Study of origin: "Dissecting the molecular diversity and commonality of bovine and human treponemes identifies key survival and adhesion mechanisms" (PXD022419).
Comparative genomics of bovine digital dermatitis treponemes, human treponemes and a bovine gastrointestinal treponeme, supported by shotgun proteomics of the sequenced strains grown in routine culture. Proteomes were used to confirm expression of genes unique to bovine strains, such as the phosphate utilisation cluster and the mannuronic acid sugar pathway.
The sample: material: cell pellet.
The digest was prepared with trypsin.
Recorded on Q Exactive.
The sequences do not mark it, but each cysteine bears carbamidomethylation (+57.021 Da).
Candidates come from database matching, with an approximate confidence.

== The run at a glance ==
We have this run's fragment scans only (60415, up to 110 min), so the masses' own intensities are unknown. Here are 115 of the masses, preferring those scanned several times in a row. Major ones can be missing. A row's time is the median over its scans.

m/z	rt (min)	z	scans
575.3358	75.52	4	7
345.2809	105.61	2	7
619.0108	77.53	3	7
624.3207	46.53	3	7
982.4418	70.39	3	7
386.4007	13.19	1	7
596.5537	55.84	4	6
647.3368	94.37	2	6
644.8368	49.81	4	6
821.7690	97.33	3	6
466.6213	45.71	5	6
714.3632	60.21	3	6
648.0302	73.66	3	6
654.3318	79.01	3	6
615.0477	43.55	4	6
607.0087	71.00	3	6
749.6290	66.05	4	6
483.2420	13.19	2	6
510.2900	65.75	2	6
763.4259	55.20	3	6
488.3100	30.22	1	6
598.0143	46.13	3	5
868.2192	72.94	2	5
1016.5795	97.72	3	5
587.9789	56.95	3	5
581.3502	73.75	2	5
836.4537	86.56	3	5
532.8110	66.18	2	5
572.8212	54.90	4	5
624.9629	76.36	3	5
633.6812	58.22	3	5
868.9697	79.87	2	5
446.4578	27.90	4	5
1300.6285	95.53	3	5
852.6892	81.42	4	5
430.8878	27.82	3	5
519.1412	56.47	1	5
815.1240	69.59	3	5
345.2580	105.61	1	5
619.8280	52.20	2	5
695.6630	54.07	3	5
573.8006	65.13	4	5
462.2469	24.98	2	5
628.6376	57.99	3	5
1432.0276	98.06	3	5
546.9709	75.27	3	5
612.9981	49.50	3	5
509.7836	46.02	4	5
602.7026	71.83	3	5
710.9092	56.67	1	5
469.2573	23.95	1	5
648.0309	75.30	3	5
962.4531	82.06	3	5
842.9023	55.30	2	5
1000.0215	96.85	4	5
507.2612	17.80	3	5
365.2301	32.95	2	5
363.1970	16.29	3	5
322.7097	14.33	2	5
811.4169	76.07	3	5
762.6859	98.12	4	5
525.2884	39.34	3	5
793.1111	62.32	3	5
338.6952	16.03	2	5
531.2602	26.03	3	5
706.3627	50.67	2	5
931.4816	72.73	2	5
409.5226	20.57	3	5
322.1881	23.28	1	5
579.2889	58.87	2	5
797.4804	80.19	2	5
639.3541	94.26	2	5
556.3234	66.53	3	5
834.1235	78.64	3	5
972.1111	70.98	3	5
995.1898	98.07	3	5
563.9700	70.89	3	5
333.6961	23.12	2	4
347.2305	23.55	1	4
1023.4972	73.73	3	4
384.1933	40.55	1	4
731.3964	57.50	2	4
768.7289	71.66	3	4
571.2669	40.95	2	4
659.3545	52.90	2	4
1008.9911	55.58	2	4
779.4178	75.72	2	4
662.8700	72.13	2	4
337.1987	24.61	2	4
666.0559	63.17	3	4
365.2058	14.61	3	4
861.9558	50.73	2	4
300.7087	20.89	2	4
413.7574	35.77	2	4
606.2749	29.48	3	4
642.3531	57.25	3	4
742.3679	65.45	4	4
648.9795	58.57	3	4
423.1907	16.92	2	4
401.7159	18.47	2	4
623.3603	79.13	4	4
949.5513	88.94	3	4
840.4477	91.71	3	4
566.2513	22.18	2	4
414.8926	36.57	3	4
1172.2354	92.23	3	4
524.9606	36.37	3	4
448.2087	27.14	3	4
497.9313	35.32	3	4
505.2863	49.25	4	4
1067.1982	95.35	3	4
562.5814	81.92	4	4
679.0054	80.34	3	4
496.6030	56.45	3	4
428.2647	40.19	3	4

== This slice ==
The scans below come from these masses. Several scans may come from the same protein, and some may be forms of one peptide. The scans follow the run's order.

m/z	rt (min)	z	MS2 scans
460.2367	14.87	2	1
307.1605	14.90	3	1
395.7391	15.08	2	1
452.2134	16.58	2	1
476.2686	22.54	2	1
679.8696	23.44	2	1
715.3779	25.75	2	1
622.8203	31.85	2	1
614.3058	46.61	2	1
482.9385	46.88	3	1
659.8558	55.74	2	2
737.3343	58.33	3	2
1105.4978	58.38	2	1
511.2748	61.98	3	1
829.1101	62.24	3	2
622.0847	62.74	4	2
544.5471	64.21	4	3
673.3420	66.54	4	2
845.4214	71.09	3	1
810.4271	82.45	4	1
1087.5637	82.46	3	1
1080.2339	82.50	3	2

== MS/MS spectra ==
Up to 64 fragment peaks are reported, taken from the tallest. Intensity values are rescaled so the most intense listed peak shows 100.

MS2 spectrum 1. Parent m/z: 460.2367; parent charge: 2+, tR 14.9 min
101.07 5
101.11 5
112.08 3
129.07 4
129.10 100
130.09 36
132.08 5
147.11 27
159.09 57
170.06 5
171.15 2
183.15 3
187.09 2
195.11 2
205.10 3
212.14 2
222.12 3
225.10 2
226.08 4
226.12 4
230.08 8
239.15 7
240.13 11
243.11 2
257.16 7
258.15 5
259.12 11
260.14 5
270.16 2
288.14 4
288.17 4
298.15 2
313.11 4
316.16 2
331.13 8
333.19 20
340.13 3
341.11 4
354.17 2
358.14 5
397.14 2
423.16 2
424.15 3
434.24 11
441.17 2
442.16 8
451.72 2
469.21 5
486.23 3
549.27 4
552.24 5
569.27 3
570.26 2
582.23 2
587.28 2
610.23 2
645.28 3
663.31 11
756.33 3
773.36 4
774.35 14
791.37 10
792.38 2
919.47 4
Putative IDs:
  KQNDTWK (99%)
From: 5'-nucleotidase, C-terminal domain protein (Modular protein) (FUT82_02800, A0A0B7GW18, Treponema phagedenis)
Fragment matches: 129.10 = y1-H2O; 159.09 = immonium W; 130.09 = y1-NH3; 147.11 = y1; 333.19 = y2; 774.35 = y6-NH3; 434.24 = y3; 240.13 = b2-NH3; 663.31 = y5; 791.37 = y6; 230.08 = int ND; 331.13 = int NDT; 257.16 = b2; 239.15 = b2-H2O; 101.11 = a1; 101.07 = immonium Q; 469.21 = b4-NH3; 260.14 = int TW-CO; 358.14 = int QND; 288.14 = int TW; 919.47 = prec; 313.11 = int NDT-H2O; 549.27 = y4; 773.36 = b6; 486.23 = b4; 756.33 = b6-NH3; 569.27 = b5-H2O; 451.72 = prec-NH3++; 316.16 = y2-NH3; 243.11 = int QN; 570.26 = b5-NH3; 587.28 = b5; 354.17 = b3-NH3

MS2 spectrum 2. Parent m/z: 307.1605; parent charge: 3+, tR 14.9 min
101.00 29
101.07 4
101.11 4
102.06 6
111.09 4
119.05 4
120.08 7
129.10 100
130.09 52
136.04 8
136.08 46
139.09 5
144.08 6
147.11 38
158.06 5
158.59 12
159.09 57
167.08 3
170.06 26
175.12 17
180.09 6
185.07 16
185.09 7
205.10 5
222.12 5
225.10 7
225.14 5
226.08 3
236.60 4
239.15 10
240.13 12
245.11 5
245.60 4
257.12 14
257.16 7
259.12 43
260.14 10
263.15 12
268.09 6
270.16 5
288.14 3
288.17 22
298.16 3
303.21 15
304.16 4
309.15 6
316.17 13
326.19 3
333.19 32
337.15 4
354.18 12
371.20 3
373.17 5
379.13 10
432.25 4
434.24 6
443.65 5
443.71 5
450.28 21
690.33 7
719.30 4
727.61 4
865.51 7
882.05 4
Same neutral mass as scan 1, in a different charge state and at about the same time. Shared peaks include scan 1's b2, y1, y2 and y3.
Putative IDs:
  KQNDTWK (99%)
From: 5'-nucleotidase, C-terminal domain protein (Modular protein) (FUT82_02800, A0A0B7GW18, Treponema phagedenis)
Fragment matches: 129.10 = y1-H2O; 159.09 = immonium W; 130.09 = y1-NH3; 147.11 = y1; 333.19 = y2; 316.17 = y2-NH3; 158.59 = y2-NH3++; 354.18 = b3-NH3; 240.13 = b2-NH3; 239.15 = b2-H2O; 257.16 = b2; 434.24 = y3; 101.11 = a1; 101.07 = immonium Q; 371.20 = b3

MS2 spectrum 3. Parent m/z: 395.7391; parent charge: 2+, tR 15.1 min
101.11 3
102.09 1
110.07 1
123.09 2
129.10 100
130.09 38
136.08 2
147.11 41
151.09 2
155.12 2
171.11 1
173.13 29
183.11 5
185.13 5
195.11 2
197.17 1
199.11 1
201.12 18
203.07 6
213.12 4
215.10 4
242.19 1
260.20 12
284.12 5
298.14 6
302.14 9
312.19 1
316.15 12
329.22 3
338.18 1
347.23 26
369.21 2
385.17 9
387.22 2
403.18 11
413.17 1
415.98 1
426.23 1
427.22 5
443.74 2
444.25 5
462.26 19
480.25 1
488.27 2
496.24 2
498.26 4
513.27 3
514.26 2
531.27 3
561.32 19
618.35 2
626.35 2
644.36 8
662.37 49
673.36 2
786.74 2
Putative IDs:
  KTVDSLK (99%)
From: 5'-nucleotidase, C-terminal domain protein (Modular protein) (FUT82_02800, A0A0B7GW18, Treponema phagedenis)
Fragment matches: 129.10 = y1-H2O; 662.37 = y6; 147.11 = y1; 130.09 = y1-NH3; 173.13 = int TV-CO; 347.23 = y3; 462.26 = y4; 561.32 = y5; 201.12 = int TV; 260.20 = y2; 316.15 = int TVD; 403.18 = int TVDS; 302.14 = int VDS; 644.36 = b6; 203.07 = int DS; 298.14 = int TVD-H2O; 284.12 = int VDS-H2O; 183.11 = int TV-H2O; 444.25 = b4; 427.22 = b4-NH3; 213.12 = b2-NH3; 215.10 = int VD; 101.11 = a1; 531.27 = b5; 513.27 = b5-H2O; 329.22 = b3; 626.35 = b6-H2O; 514.26 = b5-NH3; 387.22 = prec-NH3++; 242.19 = y2-H2O; 426.23 = b4-H2O; 312.19 = b3-NH3

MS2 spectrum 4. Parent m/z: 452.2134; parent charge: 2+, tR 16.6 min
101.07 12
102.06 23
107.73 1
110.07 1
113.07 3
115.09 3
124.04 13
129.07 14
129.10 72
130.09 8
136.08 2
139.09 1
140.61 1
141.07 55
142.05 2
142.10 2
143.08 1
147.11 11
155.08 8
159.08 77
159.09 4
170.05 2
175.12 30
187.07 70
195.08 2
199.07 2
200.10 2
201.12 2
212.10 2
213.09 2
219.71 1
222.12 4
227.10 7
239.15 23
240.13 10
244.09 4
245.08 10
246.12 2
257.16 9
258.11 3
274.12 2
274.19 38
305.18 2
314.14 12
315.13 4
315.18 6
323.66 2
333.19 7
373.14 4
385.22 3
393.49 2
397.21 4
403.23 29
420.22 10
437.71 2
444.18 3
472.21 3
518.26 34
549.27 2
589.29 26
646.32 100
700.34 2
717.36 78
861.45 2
Putative IDs:
  GEAGADEVR (99%)
From: 5'-nucleotidase, C-terminal domain protein (Modular protein) (FUT82_02800, A0A0B7GW18, Treponema phagedenis)
Fragment matches: 646.32 = y6; 717.36 = y7; 159.08 = a2; 187.07 = b2; 274.19 = y2; 518.26 = y4; 175.12 = y1; 403.23 = y3; 589.29 = y5; 102.06 = immonium E; 129.07 = int AG; 101.07 = int AG-CO; 245.08 = int DE; 257.16 = y2-NH3; 244.09 = int GAD; 315.13 = b4; 373.14 = int GADE; 258.11 = b3; 385.22 = y3-H2O; 323.66 = y6++; 200.10 = int AGA

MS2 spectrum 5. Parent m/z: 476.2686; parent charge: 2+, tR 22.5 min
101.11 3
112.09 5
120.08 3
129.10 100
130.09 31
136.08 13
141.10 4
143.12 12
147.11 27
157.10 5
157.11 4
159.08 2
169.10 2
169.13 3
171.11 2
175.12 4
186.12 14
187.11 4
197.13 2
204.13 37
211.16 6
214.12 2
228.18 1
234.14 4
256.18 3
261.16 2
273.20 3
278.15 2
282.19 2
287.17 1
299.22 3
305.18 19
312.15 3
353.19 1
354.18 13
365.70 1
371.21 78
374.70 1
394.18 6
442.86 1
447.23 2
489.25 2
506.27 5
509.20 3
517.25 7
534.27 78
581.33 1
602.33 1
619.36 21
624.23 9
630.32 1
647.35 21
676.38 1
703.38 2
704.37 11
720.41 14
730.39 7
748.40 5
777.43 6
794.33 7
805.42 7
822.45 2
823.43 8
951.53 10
Putative IDs:
  RVDYITGK (99%)
From: 5'-nucleotidase, C-terminal domain protein (Modular protein) (FUT82_02800, A0A0B7GW18, Treponema phagedenis)
Fragment matches: 129.10 = y1-H2O; 371.21 = b3; 534.27 = b4; 204.13 = y2; 130.09 = y1-NH3; 147.11 = y1; 647.35 = b5; 619.36 = a5; 305.18 = y3; 186.12 = y2-H2O; 720.41 = a6; 354.18 = b3-NH3; 136.08 = immonium Y; 951.53 = prec; 805.42 = b7; 517.25 = b4-NH3; 730.39 = b6-H2O; 777.43 = a7; 112.09 = immonium R-NH3; 748.40 = b6; 506.27 = a4; 187.11 = y2-NH3; 101.11 = immonium K; 256.18 = b2; 159.08 = int TG; 353.19 = b3-H2O; 374.70 = b6++; 365.70 = b6-H2O++; 228.18 = a2; 287.17 = y3-H2O; 630.32 = b5-NH3; 581.33 = y5
Likely co-fragmented peptide: GVGIDDCSK/2 at m/z 475.72, with 157.10 = b2; 214.12 = b3; 234.14 = y2; 394.18 = y3; 509.20 = y4; 624.23 = y5; 794.33 = y7

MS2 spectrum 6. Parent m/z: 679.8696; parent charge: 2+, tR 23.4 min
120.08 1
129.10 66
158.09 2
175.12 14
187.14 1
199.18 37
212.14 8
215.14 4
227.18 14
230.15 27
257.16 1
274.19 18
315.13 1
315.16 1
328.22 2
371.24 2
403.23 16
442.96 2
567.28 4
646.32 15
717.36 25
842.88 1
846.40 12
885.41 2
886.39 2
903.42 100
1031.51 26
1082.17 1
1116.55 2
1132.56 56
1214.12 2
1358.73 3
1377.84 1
Against scan 4, this peptide measures about 455.31 Da heavier. Shared peaks include scan 4's y1, y2, y3, y6 and y7.
Putative IDs:
  LITKGEAGADEVR (99%)
From: 5'-nucleotidase, C-terminal domain protein (Modular protein) (FUT82_02800, A0A0B7GW18, Treponema phagedenis)
Fragment matches: 903.42 = y9; 1132.56 = y11; 199.18 = a2; 230.15 = int TK; 1031.51 = y10; 717.36 = y7; 274.19 = y2; 403.23 = y3; 646.32 = y6; 175.12 = y1; 227.18 = b2; 846.40 = y8; 212.14 = int TK-H2O; 215.14 = int IT; 1358.73 = prec; 886.39 = y9-NH3; 885.41 = y9-H2O; 158.09 = y1-NH3; 328.22 = b3; 315.13 = int GEAG; 187.14 = int IT-CO; 315.16 = int KGE; 257.16 = y2-NH3

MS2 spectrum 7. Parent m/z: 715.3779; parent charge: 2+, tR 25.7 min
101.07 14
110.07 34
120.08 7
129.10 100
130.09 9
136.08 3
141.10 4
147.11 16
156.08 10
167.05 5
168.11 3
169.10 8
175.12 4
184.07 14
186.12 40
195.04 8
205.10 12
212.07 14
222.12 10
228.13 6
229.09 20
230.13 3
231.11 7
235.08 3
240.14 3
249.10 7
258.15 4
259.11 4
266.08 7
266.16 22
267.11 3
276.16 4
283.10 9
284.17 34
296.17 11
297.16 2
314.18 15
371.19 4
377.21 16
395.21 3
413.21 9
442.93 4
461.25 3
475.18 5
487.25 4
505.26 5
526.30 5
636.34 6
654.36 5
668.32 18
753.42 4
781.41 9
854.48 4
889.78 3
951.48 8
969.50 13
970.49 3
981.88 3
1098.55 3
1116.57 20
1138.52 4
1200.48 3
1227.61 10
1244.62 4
Putative IDs:
  GKQFDTVQLEHK (99%)
From: 5'-nucleotidase, C-terminal domain protein (Modular protein) (FUT82_02800, A0A0B7GW18, Treponema phagedenis)
Fragment matches: 129.10 = y1-H2O; 186.12 = b2; 110.07 = immonium H; 284.17 = y2; 266.16 = y2-H2O; 1116.57 = y9; 147.11 = y1; 314.18 = b3; 101.07 = immonium Q; 969.50 = y8; 296.17 = b3-H2O; 1227.61 = y10-NH3; 130.09 = y1-NH3; 413.21 = y3; 169.10 = b2-NH3; 249.10 = int EH-H2O; 120.08 = immonium F; 636.34 = y5-H2O; 228.13 = int VQ; 654.36 = y5; 526.30 = y4; 854.48 = y7; 753.42 = y6; 1244.62 = y10; 371.19 = int QLE; 267.11 = int EH; 1098.55 = y9-H2O; 395.21 = y3-H2O; 168.11 = b2-H2O; 461.25 = b4; 297.16 = b3-NH3
Likely co-fragmented peptide: NNADSM(+15.99)IYQTEK/2 at m/z 715.32, with 229.09 = b2; 276.16 = y2; 377.21 = y3; 505.26 = y4; 668.32 = y5; 781.41 = y6

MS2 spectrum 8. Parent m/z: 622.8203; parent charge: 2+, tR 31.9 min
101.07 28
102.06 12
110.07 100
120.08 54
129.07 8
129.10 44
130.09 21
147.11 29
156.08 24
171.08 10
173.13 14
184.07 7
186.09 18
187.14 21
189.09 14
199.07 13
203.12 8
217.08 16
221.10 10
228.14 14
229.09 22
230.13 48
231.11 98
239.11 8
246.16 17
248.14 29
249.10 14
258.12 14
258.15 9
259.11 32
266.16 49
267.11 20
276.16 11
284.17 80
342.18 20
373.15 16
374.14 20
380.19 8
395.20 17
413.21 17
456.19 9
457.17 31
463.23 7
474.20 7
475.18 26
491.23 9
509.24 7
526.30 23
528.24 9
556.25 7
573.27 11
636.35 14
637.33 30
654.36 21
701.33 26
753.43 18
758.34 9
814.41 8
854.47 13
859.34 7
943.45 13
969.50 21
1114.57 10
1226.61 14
Compared with scan 7, the neutral mass is about 185.12 Da lighter. Shared peaks include scan 7's y1, y2, y3, y4, y5, y6, y7 and y8.
Putative IDs:
  QFDTVQLEHK (99%)
From: 5'-nucleotidase, C-terminal domain protein (Modular protein) (FUT82_02800, A0A0B7GW18, Treponema phagedenis)
Fragment matches: 110.07 = immonium H; 284.17 = y2; 120.08 = immonium F; 266.16 = y2-H2O; 129.10 = y1-H2O; 259.11 = b2-NH3; 637.33 = y5-NH3; 147.11 = y1; 248.14 = a2; 101.07 = a1; 475.18 = b4-NH3; 701.33 = b6-H2O; 526.30 = y4; 130.09 = y1-NH3; 969.50 = y8; 654.36 = y5; 267.11 = int EH; 374.14 = b3-NH3; 753.43 = y6; 413.21 = y3; 395.20 = y3-H2O; 373.15 = b3-H2O; 217.08 = int DT; 258.12 = b2-H2O; 228.14 = int VQ; 189.09 = int DT-CO; 636.35 = y5-H2O; 249.10 = int EH-H2O; 943.45 = b8-H2O; 854.47 = y7; 199.07 = int DT-H2O; 102.06 = immonium E; 573.27 = b5-H2O; 814.41 = b7-H2O; 239.11 = int EH-CO; 380.19 = int LEH; 474.20 = b4-H2O

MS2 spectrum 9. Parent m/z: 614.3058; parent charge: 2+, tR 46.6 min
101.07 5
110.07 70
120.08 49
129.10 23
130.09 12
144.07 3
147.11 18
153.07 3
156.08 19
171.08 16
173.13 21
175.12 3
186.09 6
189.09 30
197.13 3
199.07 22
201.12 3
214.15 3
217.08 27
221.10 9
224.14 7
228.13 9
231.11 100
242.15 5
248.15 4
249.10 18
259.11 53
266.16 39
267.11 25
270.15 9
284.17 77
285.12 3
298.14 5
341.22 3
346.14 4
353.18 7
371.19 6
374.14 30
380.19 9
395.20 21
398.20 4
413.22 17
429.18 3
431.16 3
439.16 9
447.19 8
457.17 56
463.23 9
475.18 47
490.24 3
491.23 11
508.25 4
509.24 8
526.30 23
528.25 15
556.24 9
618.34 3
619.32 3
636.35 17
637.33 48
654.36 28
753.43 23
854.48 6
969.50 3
Relative to scan 8, this peptide measures about 17.03 Da lighter. Recurring here: that scan's y1, y2, y3, y4, y5, y6, y7 and y8.
Putative IDs:
  (-17.03)-QFDTVQLEHK (99%)
From: 5'-nucleotidase, C-terminal domain protein (Modular protein) (FUT82_02800, A0A0B7GW18, Treponema phagedenis)
Fragment matches: 231.11 = a2; 284.17 = y2; 110.07 = immonium H; 457.17 = b4-H2O; 259.11 = b2; 120.08 = immonium F; 637.33 = y5-NH3; 475.18 = b4; 266.16 = y2-H2O; 374.14 = b3; 189.09 = int DT-CO; 654.36 = y5; 217.08 = int DT; 267.11 = int EH; 753.43 = y6; 129.10 = y1-H2O; 526.30 = y4; 199.07 = int DT-H2O; 395.20 = y3-H2O; 173.13 = int TV-CO; 249.10 = int EH-H2O; 147.11 = y1; 636.35 = y5-H2O; 413.22 = y3; 130.09 = y1-NH3; 228.13 = int VQ; 380.19 = int LEH; 556.24 = b5-H2O; 447.19 = a4; 353.18 = int QLE-H2O; 371.19 = int QLE; 854.48 = y7; 242.15 = int QL; 101.07 = immonium Q; 346.14 = a3; 508.25 = int QLEH; 341.22 = int VQL; 214.15 = int QL-CO; 201.12 = int TV; 969.50 = y8

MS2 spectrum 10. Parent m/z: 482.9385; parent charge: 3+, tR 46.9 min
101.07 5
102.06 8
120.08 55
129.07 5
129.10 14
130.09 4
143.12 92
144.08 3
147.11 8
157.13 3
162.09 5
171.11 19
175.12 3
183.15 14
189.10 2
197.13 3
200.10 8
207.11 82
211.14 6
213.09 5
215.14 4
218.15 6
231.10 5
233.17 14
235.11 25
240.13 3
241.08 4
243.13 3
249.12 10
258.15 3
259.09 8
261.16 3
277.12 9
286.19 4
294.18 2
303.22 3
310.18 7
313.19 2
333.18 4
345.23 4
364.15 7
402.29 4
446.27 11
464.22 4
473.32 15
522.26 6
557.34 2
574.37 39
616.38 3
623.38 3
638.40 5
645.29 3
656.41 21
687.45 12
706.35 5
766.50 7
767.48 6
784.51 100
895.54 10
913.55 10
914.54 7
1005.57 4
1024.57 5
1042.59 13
Putative IDs:
  GLSFEEPLTAVRK (99%)
From: 5'-nucleotidase, C-terminal domain protein (Modular protein) (FUT82_02800, A0A0B7GW18, Treponema phagedenis)
Fragment matches: 784.51 = y7; 143.12 = a2; 207.11 = int SF-CO; 120.08 = immonium F; 574.37 = y5; 235.11 = int SF; 171.11 = b2; 473.32 = y4; 129.10 = y1-H2O; 183.15 = int PL-CO; 1042.59 = y9; 687.45 = y6; 895.54 = y8-H2O; 913.55 = y8; 249.12 = int FE-CO; 277.12 = int FE; 147.11 = y1; 259.09 = int EE; 102.06 = immonium E; 364.15 = int SFE; 766.50 = y7-H2O; 767.48 = y7-NH3; 211.14 = int PL; 638.40 = int PLTAVR; 231.10 = int EE-CO; 402.29 = y3; 215.14 = int LT; 241.08 = int EE-H2O; 130.09 = y1-NH3; 286.19 = y2-NH3; 303.22 = y2; 240.13 = b3-H2O; 197.13 = int LT-H2O; 645.29 = b6-H2O; 258.15 = b3; 557.34 = y5-NH3

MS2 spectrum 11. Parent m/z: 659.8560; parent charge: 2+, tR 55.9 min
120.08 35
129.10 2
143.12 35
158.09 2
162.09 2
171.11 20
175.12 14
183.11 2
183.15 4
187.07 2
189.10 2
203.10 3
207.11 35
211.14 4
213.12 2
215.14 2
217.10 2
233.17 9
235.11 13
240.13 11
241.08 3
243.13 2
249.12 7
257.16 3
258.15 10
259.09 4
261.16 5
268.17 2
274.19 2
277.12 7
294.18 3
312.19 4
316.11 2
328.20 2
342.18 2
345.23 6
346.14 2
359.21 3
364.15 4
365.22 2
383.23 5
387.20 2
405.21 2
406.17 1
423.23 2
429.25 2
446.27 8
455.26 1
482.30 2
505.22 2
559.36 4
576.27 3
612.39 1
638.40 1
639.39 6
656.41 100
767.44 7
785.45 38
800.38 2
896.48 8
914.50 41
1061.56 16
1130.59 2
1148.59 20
Compared with scan 10, the neutral mass is about 128.10 Da lighter. Shared peaks include that scan's b2 and b3. Moved by the same mass: scan 10's y2 to 175.12 (y1 here), y3 to 274.19 (y2 here), y4 to 345.23 (y3 here), y5 to 446.27 (y4 here), y6 to 559.36 (y5 here).
Putative IDs:
  GLSFEEPLTAVR (99%)
From: 5'-nucleotidase, C-terminal domain protein (Modular protein) (FUT82_02800, A0A0B7GW18, Treponema phagedenis)
Fragment matches: 656.41 = y6; 914.50 = y8; 785.45 = y7; 120.08 = immonium F; 143.12 = a2; 207.11 = int SF-CO; 1148.59 = y10; 171.11 = b2; 1061.56 = y9; 175.12 = y1; 235.11 = int SF; 240.13 = b3-H2O; 258.15 = b3; 896.48 = y8-H2O; 446.27 = y4; 277.12 = int FE; 767.44 = y7-H2O; 249.12 = int FE-CO; 345.23 = y3; 639.39 = y6-NH3; 383.23 = int PLTA; 259.09 = int EE; 559.36 = y5; 312.19 = int PLT; 364.15 = int SFE; 211.14 = int PL; 183.15 = int PL-CO; 241.08 = int EE-H2O; 257.16 = y2-NH3; 294.18 = int PLT-H2O; 274.19 = y2; 346.14 = int SFE-H2O; 429.25 = y4-NH3; 482.30 = int PLTAV; 405.21 = b4; 215.14 = int LT; 158.09 = y1-NH3; 217.10 = int SF-H2O; 328.20 = y3-NH3; 387.20 = b4-H2O; 1130.59 = y10-H2O; 638.40 = y6-H2O

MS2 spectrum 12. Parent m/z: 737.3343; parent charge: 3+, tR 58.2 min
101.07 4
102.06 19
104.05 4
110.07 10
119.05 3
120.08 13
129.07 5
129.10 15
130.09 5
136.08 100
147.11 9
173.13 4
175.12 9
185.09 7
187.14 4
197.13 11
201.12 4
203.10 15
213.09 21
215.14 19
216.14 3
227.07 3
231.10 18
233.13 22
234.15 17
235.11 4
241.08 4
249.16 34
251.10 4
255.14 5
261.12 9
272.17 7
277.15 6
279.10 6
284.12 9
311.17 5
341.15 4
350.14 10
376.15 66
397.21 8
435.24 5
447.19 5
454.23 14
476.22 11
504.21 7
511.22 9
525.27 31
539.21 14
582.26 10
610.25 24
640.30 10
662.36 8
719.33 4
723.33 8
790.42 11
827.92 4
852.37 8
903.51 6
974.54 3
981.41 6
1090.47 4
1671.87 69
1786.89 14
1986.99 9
Putative IDs:
  LYPYDYAITEEDPDAGYSK (98%)
From: 5'-nucleotidase, C-terminal domain protein (Modular protein) (FUT82_02800, A0A0B7GW18, Treponema phagedenis)
Fragment matches: 136.08 = immonium Y; 376.15 = int PYD; 249.16 = a2; 525.27 = y5; 610.25 = int PYDYA; 102.06 = immonium E; 234.15 = y2; 129.10 = y1-H2O; 454.23 = y4; 539.21 = int YPYD; 640.30 = y6; 350.14 = int DYA; 147.11 = y1; 284.12 = int PDA; 852.37 = y8; 723.33 = int PYDYAI; 397.21 = y3; 504.21 = int PDAGY; 981.41 = y9; 277.15 = b2; 130.09 = y1-NH3; 341.15 = int PDAG; 719.33 = y7-H2O; 216.14 = y2-H2O

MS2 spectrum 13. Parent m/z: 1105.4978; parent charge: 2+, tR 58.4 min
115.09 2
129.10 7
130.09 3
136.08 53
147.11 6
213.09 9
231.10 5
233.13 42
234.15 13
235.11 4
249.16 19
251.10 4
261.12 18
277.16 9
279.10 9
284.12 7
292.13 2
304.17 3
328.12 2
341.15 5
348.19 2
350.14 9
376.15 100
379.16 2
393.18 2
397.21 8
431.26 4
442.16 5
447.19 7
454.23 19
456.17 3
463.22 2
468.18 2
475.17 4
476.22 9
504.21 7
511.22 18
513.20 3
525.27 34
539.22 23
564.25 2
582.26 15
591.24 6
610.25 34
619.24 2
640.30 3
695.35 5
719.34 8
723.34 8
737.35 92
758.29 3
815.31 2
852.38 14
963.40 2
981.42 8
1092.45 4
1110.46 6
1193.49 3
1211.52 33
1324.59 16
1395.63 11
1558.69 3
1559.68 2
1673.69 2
Same neutral mass as scan 12, at another charge and at about the same time. The peaks in common include scan 12's y1, y2, y3, y4, y5, y6, y8 and y9.
Putative IDs:
  LYPYDYAITEEDPDAGYSK (99%)
From: 5'-nucleotidase, C-terminal domain protein (Modular protein) (FUT82_02800, A0A0B7GW18, Treponema phagedenis)
Fragment matches: 376.15 = int PYD; 737.35 = y7; 136.08 = immonium Y; 233.13 = int YP-CO; 525.27 = y5; 610.25 = int PYDYA; 1211.52 = y11; 539.22 = int YPYD; 249.16 = a2; 454.23 = y4; 261.12 = int YP; 1324.59 = y12; 852.38 = y8; 234.15 = y2; 1395.63 = y13; 213.09 = int DP; 277.16 = b2; 350.14 = int DYA; 279.10 = int YD; 723.34 = int PYDYAI; 397.21 = y3; 981.42 = y9; 719.34 = y7-H2O; 129.10 = y1-H2O; 504.21 = int PDAGY; 284.12 = int PDA; 1110.46 = y10; 591.24 = int PDAGYS; 147.11 = y1; 341.15 = int PDAG; 231.10 = int TE; 442.16 = int YDY; 251.10 = int YS; 475.17 = int TEED; 235.11 = int YA; 1092.45 = y10-H2O; 130.09 = y1-NH3; 513.20 = int YDYA; 1558.69 = y14; 640.30 = y6; 1193.49 = y11-H2O; 963.40 = y9-H2O; 328.12 = int DPD; 379.16 = int AGYS; 463.22 = int DYAI; 348.19 = int YAI; 292.13 = int AGY

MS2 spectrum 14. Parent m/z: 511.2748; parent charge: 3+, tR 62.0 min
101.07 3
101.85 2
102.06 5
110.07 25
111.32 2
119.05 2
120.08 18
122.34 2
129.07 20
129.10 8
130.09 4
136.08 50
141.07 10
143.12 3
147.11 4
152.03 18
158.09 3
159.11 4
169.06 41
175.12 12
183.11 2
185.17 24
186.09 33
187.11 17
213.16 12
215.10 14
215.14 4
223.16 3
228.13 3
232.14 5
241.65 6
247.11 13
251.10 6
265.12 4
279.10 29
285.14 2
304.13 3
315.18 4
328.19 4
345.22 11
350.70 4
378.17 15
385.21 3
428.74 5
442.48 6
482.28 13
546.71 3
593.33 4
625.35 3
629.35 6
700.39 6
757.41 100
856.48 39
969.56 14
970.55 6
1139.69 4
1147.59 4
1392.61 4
Putative IDs:
  GQYDVLVGAFHLGR (99%)
From: 5'-nucleotidase, C-terminal domain protein (Modular protein) (FUT82_02800, A0A0B7GW18, Treponema phagedenis)
Fragment matches: 757.41 = y7; 136.08 = immonium Y; 169.06 = b2-NH3; 856.48 = y8; 186.09 = b2; 279.10 = int YD; 110.07 = immonium H; 185.17 = int VL-CO; 129.07 = int GA; 120.08 = immonium F; 187.11 = int DV-CO; 378.17 = int YDV; 215.10 = int DV; 969.56 = y9; 482.28 = y4; 175.12 = y1; 213.16 = int VL; 345.22 = y3; 700.39 = y6; 629.35 = y5; 241.65 = y4++; 251.10 = int YD-CO; 232.14 = y2; 428.74 = y8++; 315.18 = y5++; 350.70 = y6++; 328.19 = int DVL; 158.09 = a2; 101.07 = immonium Q; 228.13 = int VGA; 285.14 = int FH

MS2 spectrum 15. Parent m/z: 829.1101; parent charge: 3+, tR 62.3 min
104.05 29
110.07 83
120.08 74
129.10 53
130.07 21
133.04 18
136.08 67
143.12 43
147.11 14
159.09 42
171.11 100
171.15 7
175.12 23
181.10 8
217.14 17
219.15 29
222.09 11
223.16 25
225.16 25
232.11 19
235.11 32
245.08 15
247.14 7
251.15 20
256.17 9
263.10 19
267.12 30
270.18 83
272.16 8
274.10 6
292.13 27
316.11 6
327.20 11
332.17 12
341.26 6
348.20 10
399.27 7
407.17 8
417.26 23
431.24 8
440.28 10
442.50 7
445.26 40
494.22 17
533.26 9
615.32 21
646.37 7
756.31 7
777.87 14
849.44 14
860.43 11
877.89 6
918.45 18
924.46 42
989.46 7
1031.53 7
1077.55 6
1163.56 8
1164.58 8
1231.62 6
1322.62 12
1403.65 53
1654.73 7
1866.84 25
Putative IDs:
  VAVVGLVPPHIPMWEASSPSHFK (90%)
From: 5'-nucleotidase, C-terminal domain protein (Modular protein) (FUT82_02800, A0A0B7GW18, Treponema phagedenis)
Fragment matches: 171.11 = b2; 110.07 = immonium H; 270.18 = b3; 120.08 = immonium F; 1403.65 = y12; 129.10 = y1-H2O; 143.12 = a2; 159.09 = immonium W; 924.46 = y16++; 445.26 = int PPHI; 104.05 = immonium M; 223.16 = int HI-CO; 615.32 = y5; 251.15 = int HI; 147.11 = y1; 332.17 = int PPH; 860.43 = y8; 327.20 = int AVVG; 348.20 = int PHI; 256.17 = int VVG; 431.24 = y3; 989.46 = y9

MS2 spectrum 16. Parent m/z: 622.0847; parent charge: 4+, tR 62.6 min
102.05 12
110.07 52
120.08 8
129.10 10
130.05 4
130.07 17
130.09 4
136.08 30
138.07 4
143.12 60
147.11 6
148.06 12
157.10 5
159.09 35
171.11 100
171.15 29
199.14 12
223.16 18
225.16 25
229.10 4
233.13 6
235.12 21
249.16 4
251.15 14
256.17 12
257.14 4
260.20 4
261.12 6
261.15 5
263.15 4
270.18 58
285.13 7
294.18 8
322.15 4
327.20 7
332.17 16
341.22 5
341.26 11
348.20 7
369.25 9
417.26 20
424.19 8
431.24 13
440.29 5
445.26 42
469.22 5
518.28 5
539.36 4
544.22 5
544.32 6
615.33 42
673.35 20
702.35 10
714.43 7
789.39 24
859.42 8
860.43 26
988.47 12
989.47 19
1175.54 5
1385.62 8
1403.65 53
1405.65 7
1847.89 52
Same neutral mass as scan 15, at another charge and at about the same time. Shared peaks include scan 15's b2, b3, y1, y3, y5, y8, y9 and y12.
Putative IDs:
  VAVVGLVPPHIPMWEASSPSHFK (99%)
From: 5'-nucleotidase, C-terminal domain protein (Modular protein) (FUT82_02800, A0A0B7GW18, Treponema phagedenis)
Fragment matches: 171.11 = b2; 143.12 = a2; 270.18 = b3; 1403.65 = y12; 1847.89 = y16; 110.07 = immonium H; 615.33 = y5; 445.26 = int PPHI; 159.09 = immonium W; 171.15 = int VV-CO; 860.43 = y8; 789.39 = y7; 235.12 = int PH; 673.35 = int PPHIPM; 989.47 = y9; 223.16 = int HI-CO; 332.17 = int PPH; 251.15 = int HI; 431.24 = y3; 256.17 = int VVG; 199.14 = int VV; 102.05 = immonium E; 341.26 = a4; 702.35 = y6; 129.10 = y1-H2O; 369.25 = b4; 294.18 = y2; 120.08 = immonium F; 1385.62 = y12-H2O; 327.20 = int AVVG; 348.20 = int PHI; 285.13 = int HF; 147.11 = y1; 157.10 = int VG; 469.22 = int PSHF; 1175.54 = y10; 544.22 = int PMWE; 518.28 = y4; 130.09 = y1-NH3; 539.36 = b6; 322.15 = int PSH; 229.10 = int PM; 257.14 = int HF-CO

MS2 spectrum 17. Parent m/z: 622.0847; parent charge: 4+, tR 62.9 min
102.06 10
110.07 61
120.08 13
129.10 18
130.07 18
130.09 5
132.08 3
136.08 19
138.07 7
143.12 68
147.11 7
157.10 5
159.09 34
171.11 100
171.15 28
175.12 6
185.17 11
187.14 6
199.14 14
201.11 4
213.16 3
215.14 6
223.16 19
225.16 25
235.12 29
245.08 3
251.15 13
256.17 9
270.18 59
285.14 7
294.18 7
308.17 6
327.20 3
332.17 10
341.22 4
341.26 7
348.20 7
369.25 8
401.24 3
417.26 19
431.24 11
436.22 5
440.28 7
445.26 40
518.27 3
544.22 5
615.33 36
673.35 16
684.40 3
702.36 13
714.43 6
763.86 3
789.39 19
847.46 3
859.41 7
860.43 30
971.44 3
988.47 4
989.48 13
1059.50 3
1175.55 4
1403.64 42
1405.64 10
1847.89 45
Same precursor as scan 16 and at about the same time. Recurring here: scan 16's y5, y6, y7, y8, y9, y10, y12 and y16.
Putative IDs:
  VAVVGLVPPHIPMWEASSPSHFK (99%)
From: 5'-nucleotidase, C-terminal domain protein (Modular protein) (FUT82_02800, A0A0B7GW18, Treponema phagedenis)
Fragment matches: 171.11 = b2; 143.12 = a2; 110.07 = immonium H; 270.18 = b3; 1847.89 = y16; 1403.64 = y12; 445.26 = int PPHI; 615.33 = y5; 159.09 = immonium W; 860.43 = y8; 235.12 = int PH; 171.15 = int VV-CO; 789.39 = y7; 223.16 = int HI-CO; 129.10 = y1-H2O; 673.35 = int PPHIPM; 199.14 = int VV; 120.08 = immonium F; 989.48 = y9; 702.36 = y6; 251.15 = int HI; 185.17 = int LV-CO; 431.24 = y3; 332.17 = int PPH; 102.06 = immonium E; 256.17 = int VVG; 369.25 = b4; 348.20 = int PHI; 341.26 = a4; 294.18 = y2; 285.14 = int HF; 147.11 = y1; 308.17 = y5++; 157.10 = int VG; 130.09 = y1-NH3; 544.22 = int PMWE; 1175.55 = y10; 518.27 = y4; 327.20 = int AVVG; 213.16 = int LV

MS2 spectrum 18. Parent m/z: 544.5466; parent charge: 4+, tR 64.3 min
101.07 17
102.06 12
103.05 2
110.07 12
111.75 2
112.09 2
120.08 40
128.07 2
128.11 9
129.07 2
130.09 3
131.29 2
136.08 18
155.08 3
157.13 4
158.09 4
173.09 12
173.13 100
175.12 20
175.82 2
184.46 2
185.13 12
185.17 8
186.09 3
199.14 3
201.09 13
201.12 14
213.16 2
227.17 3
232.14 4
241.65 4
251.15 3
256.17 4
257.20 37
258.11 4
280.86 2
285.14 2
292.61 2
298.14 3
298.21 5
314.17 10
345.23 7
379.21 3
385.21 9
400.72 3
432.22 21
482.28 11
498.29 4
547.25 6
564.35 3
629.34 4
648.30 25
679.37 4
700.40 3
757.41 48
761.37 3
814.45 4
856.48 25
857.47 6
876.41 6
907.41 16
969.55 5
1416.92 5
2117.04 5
Relative to scan 14, this peptide measures about 643.35 Da heavier. Recurring here: that scan's y2, y3, y4, y4++, y5, y7, y8 and y9.
Putative IDs:
  TVDSLKGQYDVLVGAFHLGR (99%)
From: 5'-nucleotidase, C-terminal domain protein (Modular protein) (FUT82_02800, A0A0B7GW18, Treponema phagedenis)
Fragment matches: 173.13 = a2; 757.41 = y7; 120.08 = immonium F; 856.48 = y8; 175.12 = y1; 136.08 = immonium Y; 101.07 = immonium Q; 201.12 = b2; 110.07 = immonium H; 482.28 = y4; 314.17 = b6-NH3++; 185.17 = int VL-CO; 345.23 = y3; 969.55 = y9; 232.14 = y2; 629.34 = y5; 241.65 = y4++; 158.09 = y1-NH3; 186.09 = int GQ; 379.21 = y7++; 251.15 = int HL; 298.14 = b3-H2O; 285.14 = int FH; 213.16 = int VL; 129.07 = int GA; 112.09 = immonium R-NH3
Likely co-fragmented peptide: AEIALLAADLTDQER/3 at m/z 543.62, with 201.09 = b2; 385.21 = b4; 432.22 = y3; 498.29 = b5; 547.25 = y4; 648.30 = y5; 876.41 = y7

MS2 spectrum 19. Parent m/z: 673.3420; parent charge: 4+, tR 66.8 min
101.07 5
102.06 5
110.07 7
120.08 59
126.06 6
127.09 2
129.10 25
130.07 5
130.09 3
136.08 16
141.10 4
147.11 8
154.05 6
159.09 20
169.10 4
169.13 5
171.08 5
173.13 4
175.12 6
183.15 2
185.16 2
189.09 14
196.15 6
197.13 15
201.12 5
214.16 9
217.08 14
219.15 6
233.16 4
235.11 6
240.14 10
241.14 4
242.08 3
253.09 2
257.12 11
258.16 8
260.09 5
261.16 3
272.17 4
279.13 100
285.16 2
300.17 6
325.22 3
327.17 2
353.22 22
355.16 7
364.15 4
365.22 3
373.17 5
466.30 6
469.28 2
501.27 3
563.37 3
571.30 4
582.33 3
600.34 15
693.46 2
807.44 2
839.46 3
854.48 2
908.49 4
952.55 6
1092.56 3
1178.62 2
Putative IDs:
  FVHDESLADANTVIGNVTEDFIKR (60%)
From: 5'-nucleotidase, C-terminal domain protein (Modular protein) (FUT82_02800, A0A0B7GW18, Treponema phagedenis), if the peptide is right
Fragment matches: 120.08 = immonium F; 110.07 = immonium H; 219.15 = a2; 175.12 = y1; 102.06 = immonium E; 908.49 = y7; 563.37 = y4; 1178.62 = y10; 807.44 = y6

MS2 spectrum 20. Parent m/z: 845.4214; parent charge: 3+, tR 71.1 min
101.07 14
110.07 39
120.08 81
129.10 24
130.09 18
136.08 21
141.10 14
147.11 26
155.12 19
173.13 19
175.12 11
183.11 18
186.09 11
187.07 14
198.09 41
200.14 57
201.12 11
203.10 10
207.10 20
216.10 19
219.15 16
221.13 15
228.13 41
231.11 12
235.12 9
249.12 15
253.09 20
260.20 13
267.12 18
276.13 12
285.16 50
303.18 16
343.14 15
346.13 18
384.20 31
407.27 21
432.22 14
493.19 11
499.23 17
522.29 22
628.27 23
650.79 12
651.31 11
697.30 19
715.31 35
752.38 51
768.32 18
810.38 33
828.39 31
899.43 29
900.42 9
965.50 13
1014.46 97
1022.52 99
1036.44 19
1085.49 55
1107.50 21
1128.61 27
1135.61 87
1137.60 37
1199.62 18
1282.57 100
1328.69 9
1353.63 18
Putative IDs:
  FVHDESLADANTVIGNVTEDFIK (99%)
From: 5'-nucleotidase, C-terminal domain protein (Modular protein) (FUT82_02800, A0A0B7GW18, Treponema phagedenis)
Fragment matches: 1282.57 = b12-H2O; 1022.52 = y9; 1014.46 = b9; 1135.61 = y10; 120.08 = immonium F; 1085.49 = b10; 752.38 = y6; 285.16 = int IGN; 198.09 = int NT-H2O; 110.07 = immonium H; 715.31 = b6; 810.38 = b7-H2O; 384.20 = b3; 828.39 = b7; 899.43 = b8; 147.11 = y1; 129.10 = y1-H2O; 628.27 = b5; 522.29 = y4; 407.27 = y3; 253.09 = int HD; 173.13 = int SL-CO; 697.30 = b6-H2O; 216.10 = int NT; 346.13 = int TED; 183.11 = int SL-H2O; 130.09 = y1-NH3; 499.23 = b4; 219.15 = a2; 187.07 = int AD; 965.50 = y8; 260.20 = y2; 650.79 = b12++; 493.19 = int TEDF; 186.09 = int AN; 201.12 = int SL

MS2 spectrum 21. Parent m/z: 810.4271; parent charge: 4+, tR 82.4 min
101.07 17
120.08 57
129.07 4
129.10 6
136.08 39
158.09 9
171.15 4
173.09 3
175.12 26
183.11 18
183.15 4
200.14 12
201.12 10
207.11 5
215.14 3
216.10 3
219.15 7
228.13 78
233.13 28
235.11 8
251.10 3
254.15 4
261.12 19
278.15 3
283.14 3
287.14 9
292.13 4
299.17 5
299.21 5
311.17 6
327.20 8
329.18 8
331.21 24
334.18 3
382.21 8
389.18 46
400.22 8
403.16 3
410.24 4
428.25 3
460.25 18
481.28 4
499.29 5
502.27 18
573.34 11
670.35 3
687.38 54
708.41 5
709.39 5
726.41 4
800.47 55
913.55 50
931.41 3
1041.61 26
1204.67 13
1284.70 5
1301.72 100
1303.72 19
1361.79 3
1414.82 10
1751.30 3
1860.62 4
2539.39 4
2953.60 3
Putative IDs:
  GAVVTANIYNTADNSSFVLPYQLLNIEGVR (99%)
From: 5'-nucleotidase, C-terminal domain protein (Modular protein) (FUT82_02800, A0A0B7GW18, Treponema phagedenis)
Fragment matches: 1301.72 = y11; 228.13 = b3; 120.08 = immonium F; 800.47 = y7; 687.38 = y6; 913.55 = y8; 389.18 = int PYQ; 136.08 = immonium Y; 233.13 = int PY-CO; 1041.61 = y9; 175.12 = y1; 331.21 = y3; 261.12 = int PY; 460.25 = y4; 502.27 = int LPYQ; 183.11 = int VT-H2O; 101.07 = a2; 1204.67 = y10; 200.14 = a3; 573.34 = y5; 201.12 = int VT; 1414.82 = y12; 287.14 = int TAN; 158.09 = y1-NH3; 400.22 = int TANI; 327.20 = b4; 235.11 = int SF; 1284.70 = y11-NH3; 207.11 = int SF-CO; 499.29 = b6; 299.21 = a4; 709.39 = b8-NH3; 299.17 = int ANI; 708.41 = b8-H2O; 129.07 = b2; 292.13 = int YQ; 726.41 = b8; 410.24 = b5-H2O; 481.28 = b6-H2O; 216.10 = int NT; 173.09 = int TA; 670.35 = y6-NH3; 428.25 = b5; 334.18 = int SFV

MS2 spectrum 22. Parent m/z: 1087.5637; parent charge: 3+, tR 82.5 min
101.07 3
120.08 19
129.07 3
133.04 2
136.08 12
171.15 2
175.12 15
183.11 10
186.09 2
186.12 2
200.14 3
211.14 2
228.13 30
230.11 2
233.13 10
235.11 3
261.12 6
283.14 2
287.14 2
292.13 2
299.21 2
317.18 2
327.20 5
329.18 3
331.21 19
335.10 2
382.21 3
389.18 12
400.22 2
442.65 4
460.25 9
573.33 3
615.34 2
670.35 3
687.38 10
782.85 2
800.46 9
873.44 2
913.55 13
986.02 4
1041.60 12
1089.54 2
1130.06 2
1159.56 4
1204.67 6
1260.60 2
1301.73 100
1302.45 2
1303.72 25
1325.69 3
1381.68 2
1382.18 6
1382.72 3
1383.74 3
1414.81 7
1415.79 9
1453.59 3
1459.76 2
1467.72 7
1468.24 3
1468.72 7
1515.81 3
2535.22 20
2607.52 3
Against scan 21, the neutral mass is about 21.99 Da heavier. Recurring here: scan 21's y5, y6, y7, y8, y9, y10, y11 and y12.
Putative IDs:
  GAVVTANIYNTADNSSFVLPYQLLNIEGVR, carrying a sodium ion in place of a proton (+21.982 Da) at an undetermined site (90%)
From: 5'-nucleotidase, C-terminal domain protein (Modular protein) (FUT82_02800, A0A0B7GW18, Treponema phagedenis)
Fragment matches: 1301.73 = y11; 228.13 = b3; 2535.22 = y22; 331.21 = y3; 120.08 = immonium F; 175.12 = y1; 913.55 = y8; 136.08 = immonium Y; 389.18 = int PYQ; 1041.60 = y9; 233.13 = int PY-CO; 687.38 = y6; 800.46 = y7; 460.25 = y4; 1414.81 = y12; 1467.72 = y26++; 1382.18 = y24++ iso1; 261.12 = int PY; 1204.67 = y10; 327.20 = b4; 200.14 = a3; 235.11 = int SF; 670.35 = y6-NH3; 573.33 = y5; 101.07 = a2; 129.07 = b2; 299.21 = a4; 1381.68 = y24++; 292.13 = int YQ; 186.09 = int AN; 211.14 = int LP; 287.14 = int TAN; 400.22 = int TANI

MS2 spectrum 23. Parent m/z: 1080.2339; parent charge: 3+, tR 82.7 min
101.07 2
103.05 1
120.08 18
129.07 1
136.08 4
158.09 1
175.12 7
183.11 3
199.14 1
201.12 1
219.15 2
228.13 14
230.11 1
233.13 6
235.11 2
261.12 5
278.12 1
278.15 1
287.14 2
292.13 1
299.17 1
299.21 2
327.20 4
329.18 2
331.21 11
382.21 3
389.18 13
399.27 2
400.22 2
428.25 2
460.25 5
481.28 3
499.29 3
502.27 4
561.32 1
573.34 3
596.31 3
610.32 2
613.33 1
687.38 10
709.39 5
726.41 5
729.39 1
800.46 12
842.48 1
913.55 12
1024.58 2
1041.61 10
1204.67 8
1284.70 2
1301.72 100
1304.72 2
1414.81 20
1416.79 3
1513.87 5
The same neutral mass as scan 21, at another charge and at about the same time. The peaks in common include scan 21's y5, y6, y7, y8, y9, y10, y11 and y12.
Putative IDs:
  GAVVTANIYNTADNSSFVLPYQLLNIEGVR (99%)
From: 5'-nucleotidase, C-terminal domain protein (Modular protein) (FUT82_02800, A0A0B7GW18, Treponema phagedenis)
Fragment matches: 1301.72 = y11; 1414.81 = y12; 120.08 = immonium F; 228.13 = b3; 389.18 = int PYQ; 913.55 = y8; 800.46 = y7; 331.21 = y3; 687.38 = y6; 1041.61 = y9; 1204.67 = y10; 175.12 = y1; 233.13 = int PY-CO; 1513.87 = y13; 726.41 = b8; 709.39 = b8-NH3; 460.25 = y4; 261.12 = int PY; 502.27 = int LPYQ; 136.08 = immonium Y; 327.20 = b4; 499.29 = b6; 183.11 = int VT-H2O; 481.28 = b6-H2O; 573.34 = y5; 596.31 = b7-NH3; 400.22 = int TANI; 299.21 = a4; 1024.58 = y9-NH3; 287.14 = int TAN; 1284.70 = y11-NH3; 428.25 = b5; 101.07 = a2; 235.11 = int SF; 201.12 = int VT; 299.17 = int ANI; 292.13 = int YQ; 278.12 = int YN; 613.33 = b7; 158.09 = y1-NH3; 199.14 = int VV; 129.07 = b2

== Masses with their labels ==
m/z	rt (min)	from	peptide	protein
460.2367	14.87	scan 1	KQNDTWK	5'-nucleotidase, C-terminal domain protein (Modular protein) (A0A0B7GW18)
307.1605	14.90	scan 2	KQNDTWK	5'-nucleotidase, C-terminal domain protein (Modular protein) (A0A0B7GW18)
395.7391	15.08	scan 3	KTVDSLK	5'-nucleotidase, C-terminal domain protein (Modular protein) (A0A0B7GW18)
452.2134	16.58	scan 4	GEAGADEVR	5'-nucleotidase, C-terminal domain protein (Modular protein) (A0A0B7GW18)
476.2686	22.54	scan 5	RVDYITGK	5'-nucleotidase, C-terminal domain protein (Modular protein) (A0A0B7GW18)
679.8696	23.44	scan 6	LITKGEAGADEVR	5'-nucleotidase, C-terminal domain protein (Modular protein) (A0A0B7GW18)
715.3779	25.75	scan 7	GKQFDTVQLEHK	5'-nucleotidase, C-terminal domain protein (Modular protein) (A0A0B7GW18)
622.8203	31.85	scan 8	QFDTVQLEHK	5'-nucleotidase, C-terminal domain protein (Modular protein) (A0A0B7GW18)
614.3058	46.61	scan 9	(-17.03)-QFDTVQLEHK	5'-nucleotidase, C-terminal domain protein (Modular protein) (A0A0B7GW18)
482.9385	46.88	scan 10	GLSFEEPLTAVRK	5'-nucleotidase, C-terminal domain protein (Modular protein) (A0A0B7GW18)
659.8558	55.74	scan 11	GLSFEEPLTAVR	5'-nucleotidase, C-terminal domain protein (Modular protein) (A0A0B7GW18)
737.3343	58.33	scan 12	LYPYDYAITEEDPDAGYSK	5'-nucleotidase, C-terminal domain protein (Modular protein) (A0A0B7GW18)
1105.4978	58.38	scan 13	LYPYDYAITEEDPDAGYSK	5'-nucleotidase, C-terminal domain protein (Modular protein) (A0A0B7GW18)
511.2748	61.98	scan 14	GQYDVLVGAFHLGR	5'-nucleotidase, C-terminal domain protein (Modular protein) (A0A0B7GW18)
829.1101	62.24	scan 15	VAVVGLVPPHIPMWEASSPSHFK	5'-nucleotidase, C-terminal domain protein (Modular protein) (A0A0B7GW18)
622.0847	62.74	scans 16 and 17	VAVVGLVPPHIPMWEASSPSHFK	5'-nucleotidase, C-terminal domain protein (Modular protein) (A0A0B7GW18)
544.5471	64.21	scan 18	TVDSLKGQYDVLVGAFHLGR	5'-nucleotidase, C-terminal domain protein (Modular protein) (A0A0B7GW18)
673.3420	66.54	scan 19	FVHDESLADANTVIGNVTEDFIKR (uncertain)	5'-nucleotidase, C-terminal domain protein (Modular protein) (A0A0B7GW18), if the peptide is right
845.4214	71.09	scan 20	FVHDESLADANTVIGNVTEDFIK	5'-nucleotidase, C-terminal domain protein (Modular protein) (A0A0B7GW18)
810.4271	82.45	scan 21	GAVVTANIYNTADNSSFVLPYQLLNIEGVR	5'-nucleotidase, C-terminal domain protein (Modular protein) (A0A0B7GW18)
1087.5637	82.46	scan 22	GAVVTANIYNTADNSSFVLPYQLLNIEGVR, carrying a sodium ion in place of a proton (+21.982 Da) at an undetermined site	5'-nucleotidase, C-terminal domain protein (Modular protein) (A0A0B7GW18)
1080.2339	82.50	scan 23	GAVVTANIYNTADNSSFVLPYQLLNIEGVR	5'-nucleotidase, C-terminal domain protein (Modular protein) (A0A0B7GW18)

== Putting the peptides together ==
- Scans 1, 2, 3, 4, 5, 6, 7, 8, 9, 10, 11, 12, 13, 14, 15, 16, 17, 18, 20, 21, 22 and 23: 15 peptides of 5'-nucleotidase, C-terminal domain protein (Modular protein) (FUT82_02800, A0A0B7GW18, Treponema phagedenis). These scans cover residues 40-64, 77-95, 170-255, 320-326 and 352-382 of its 629 residues. Scan 19 may belong here too.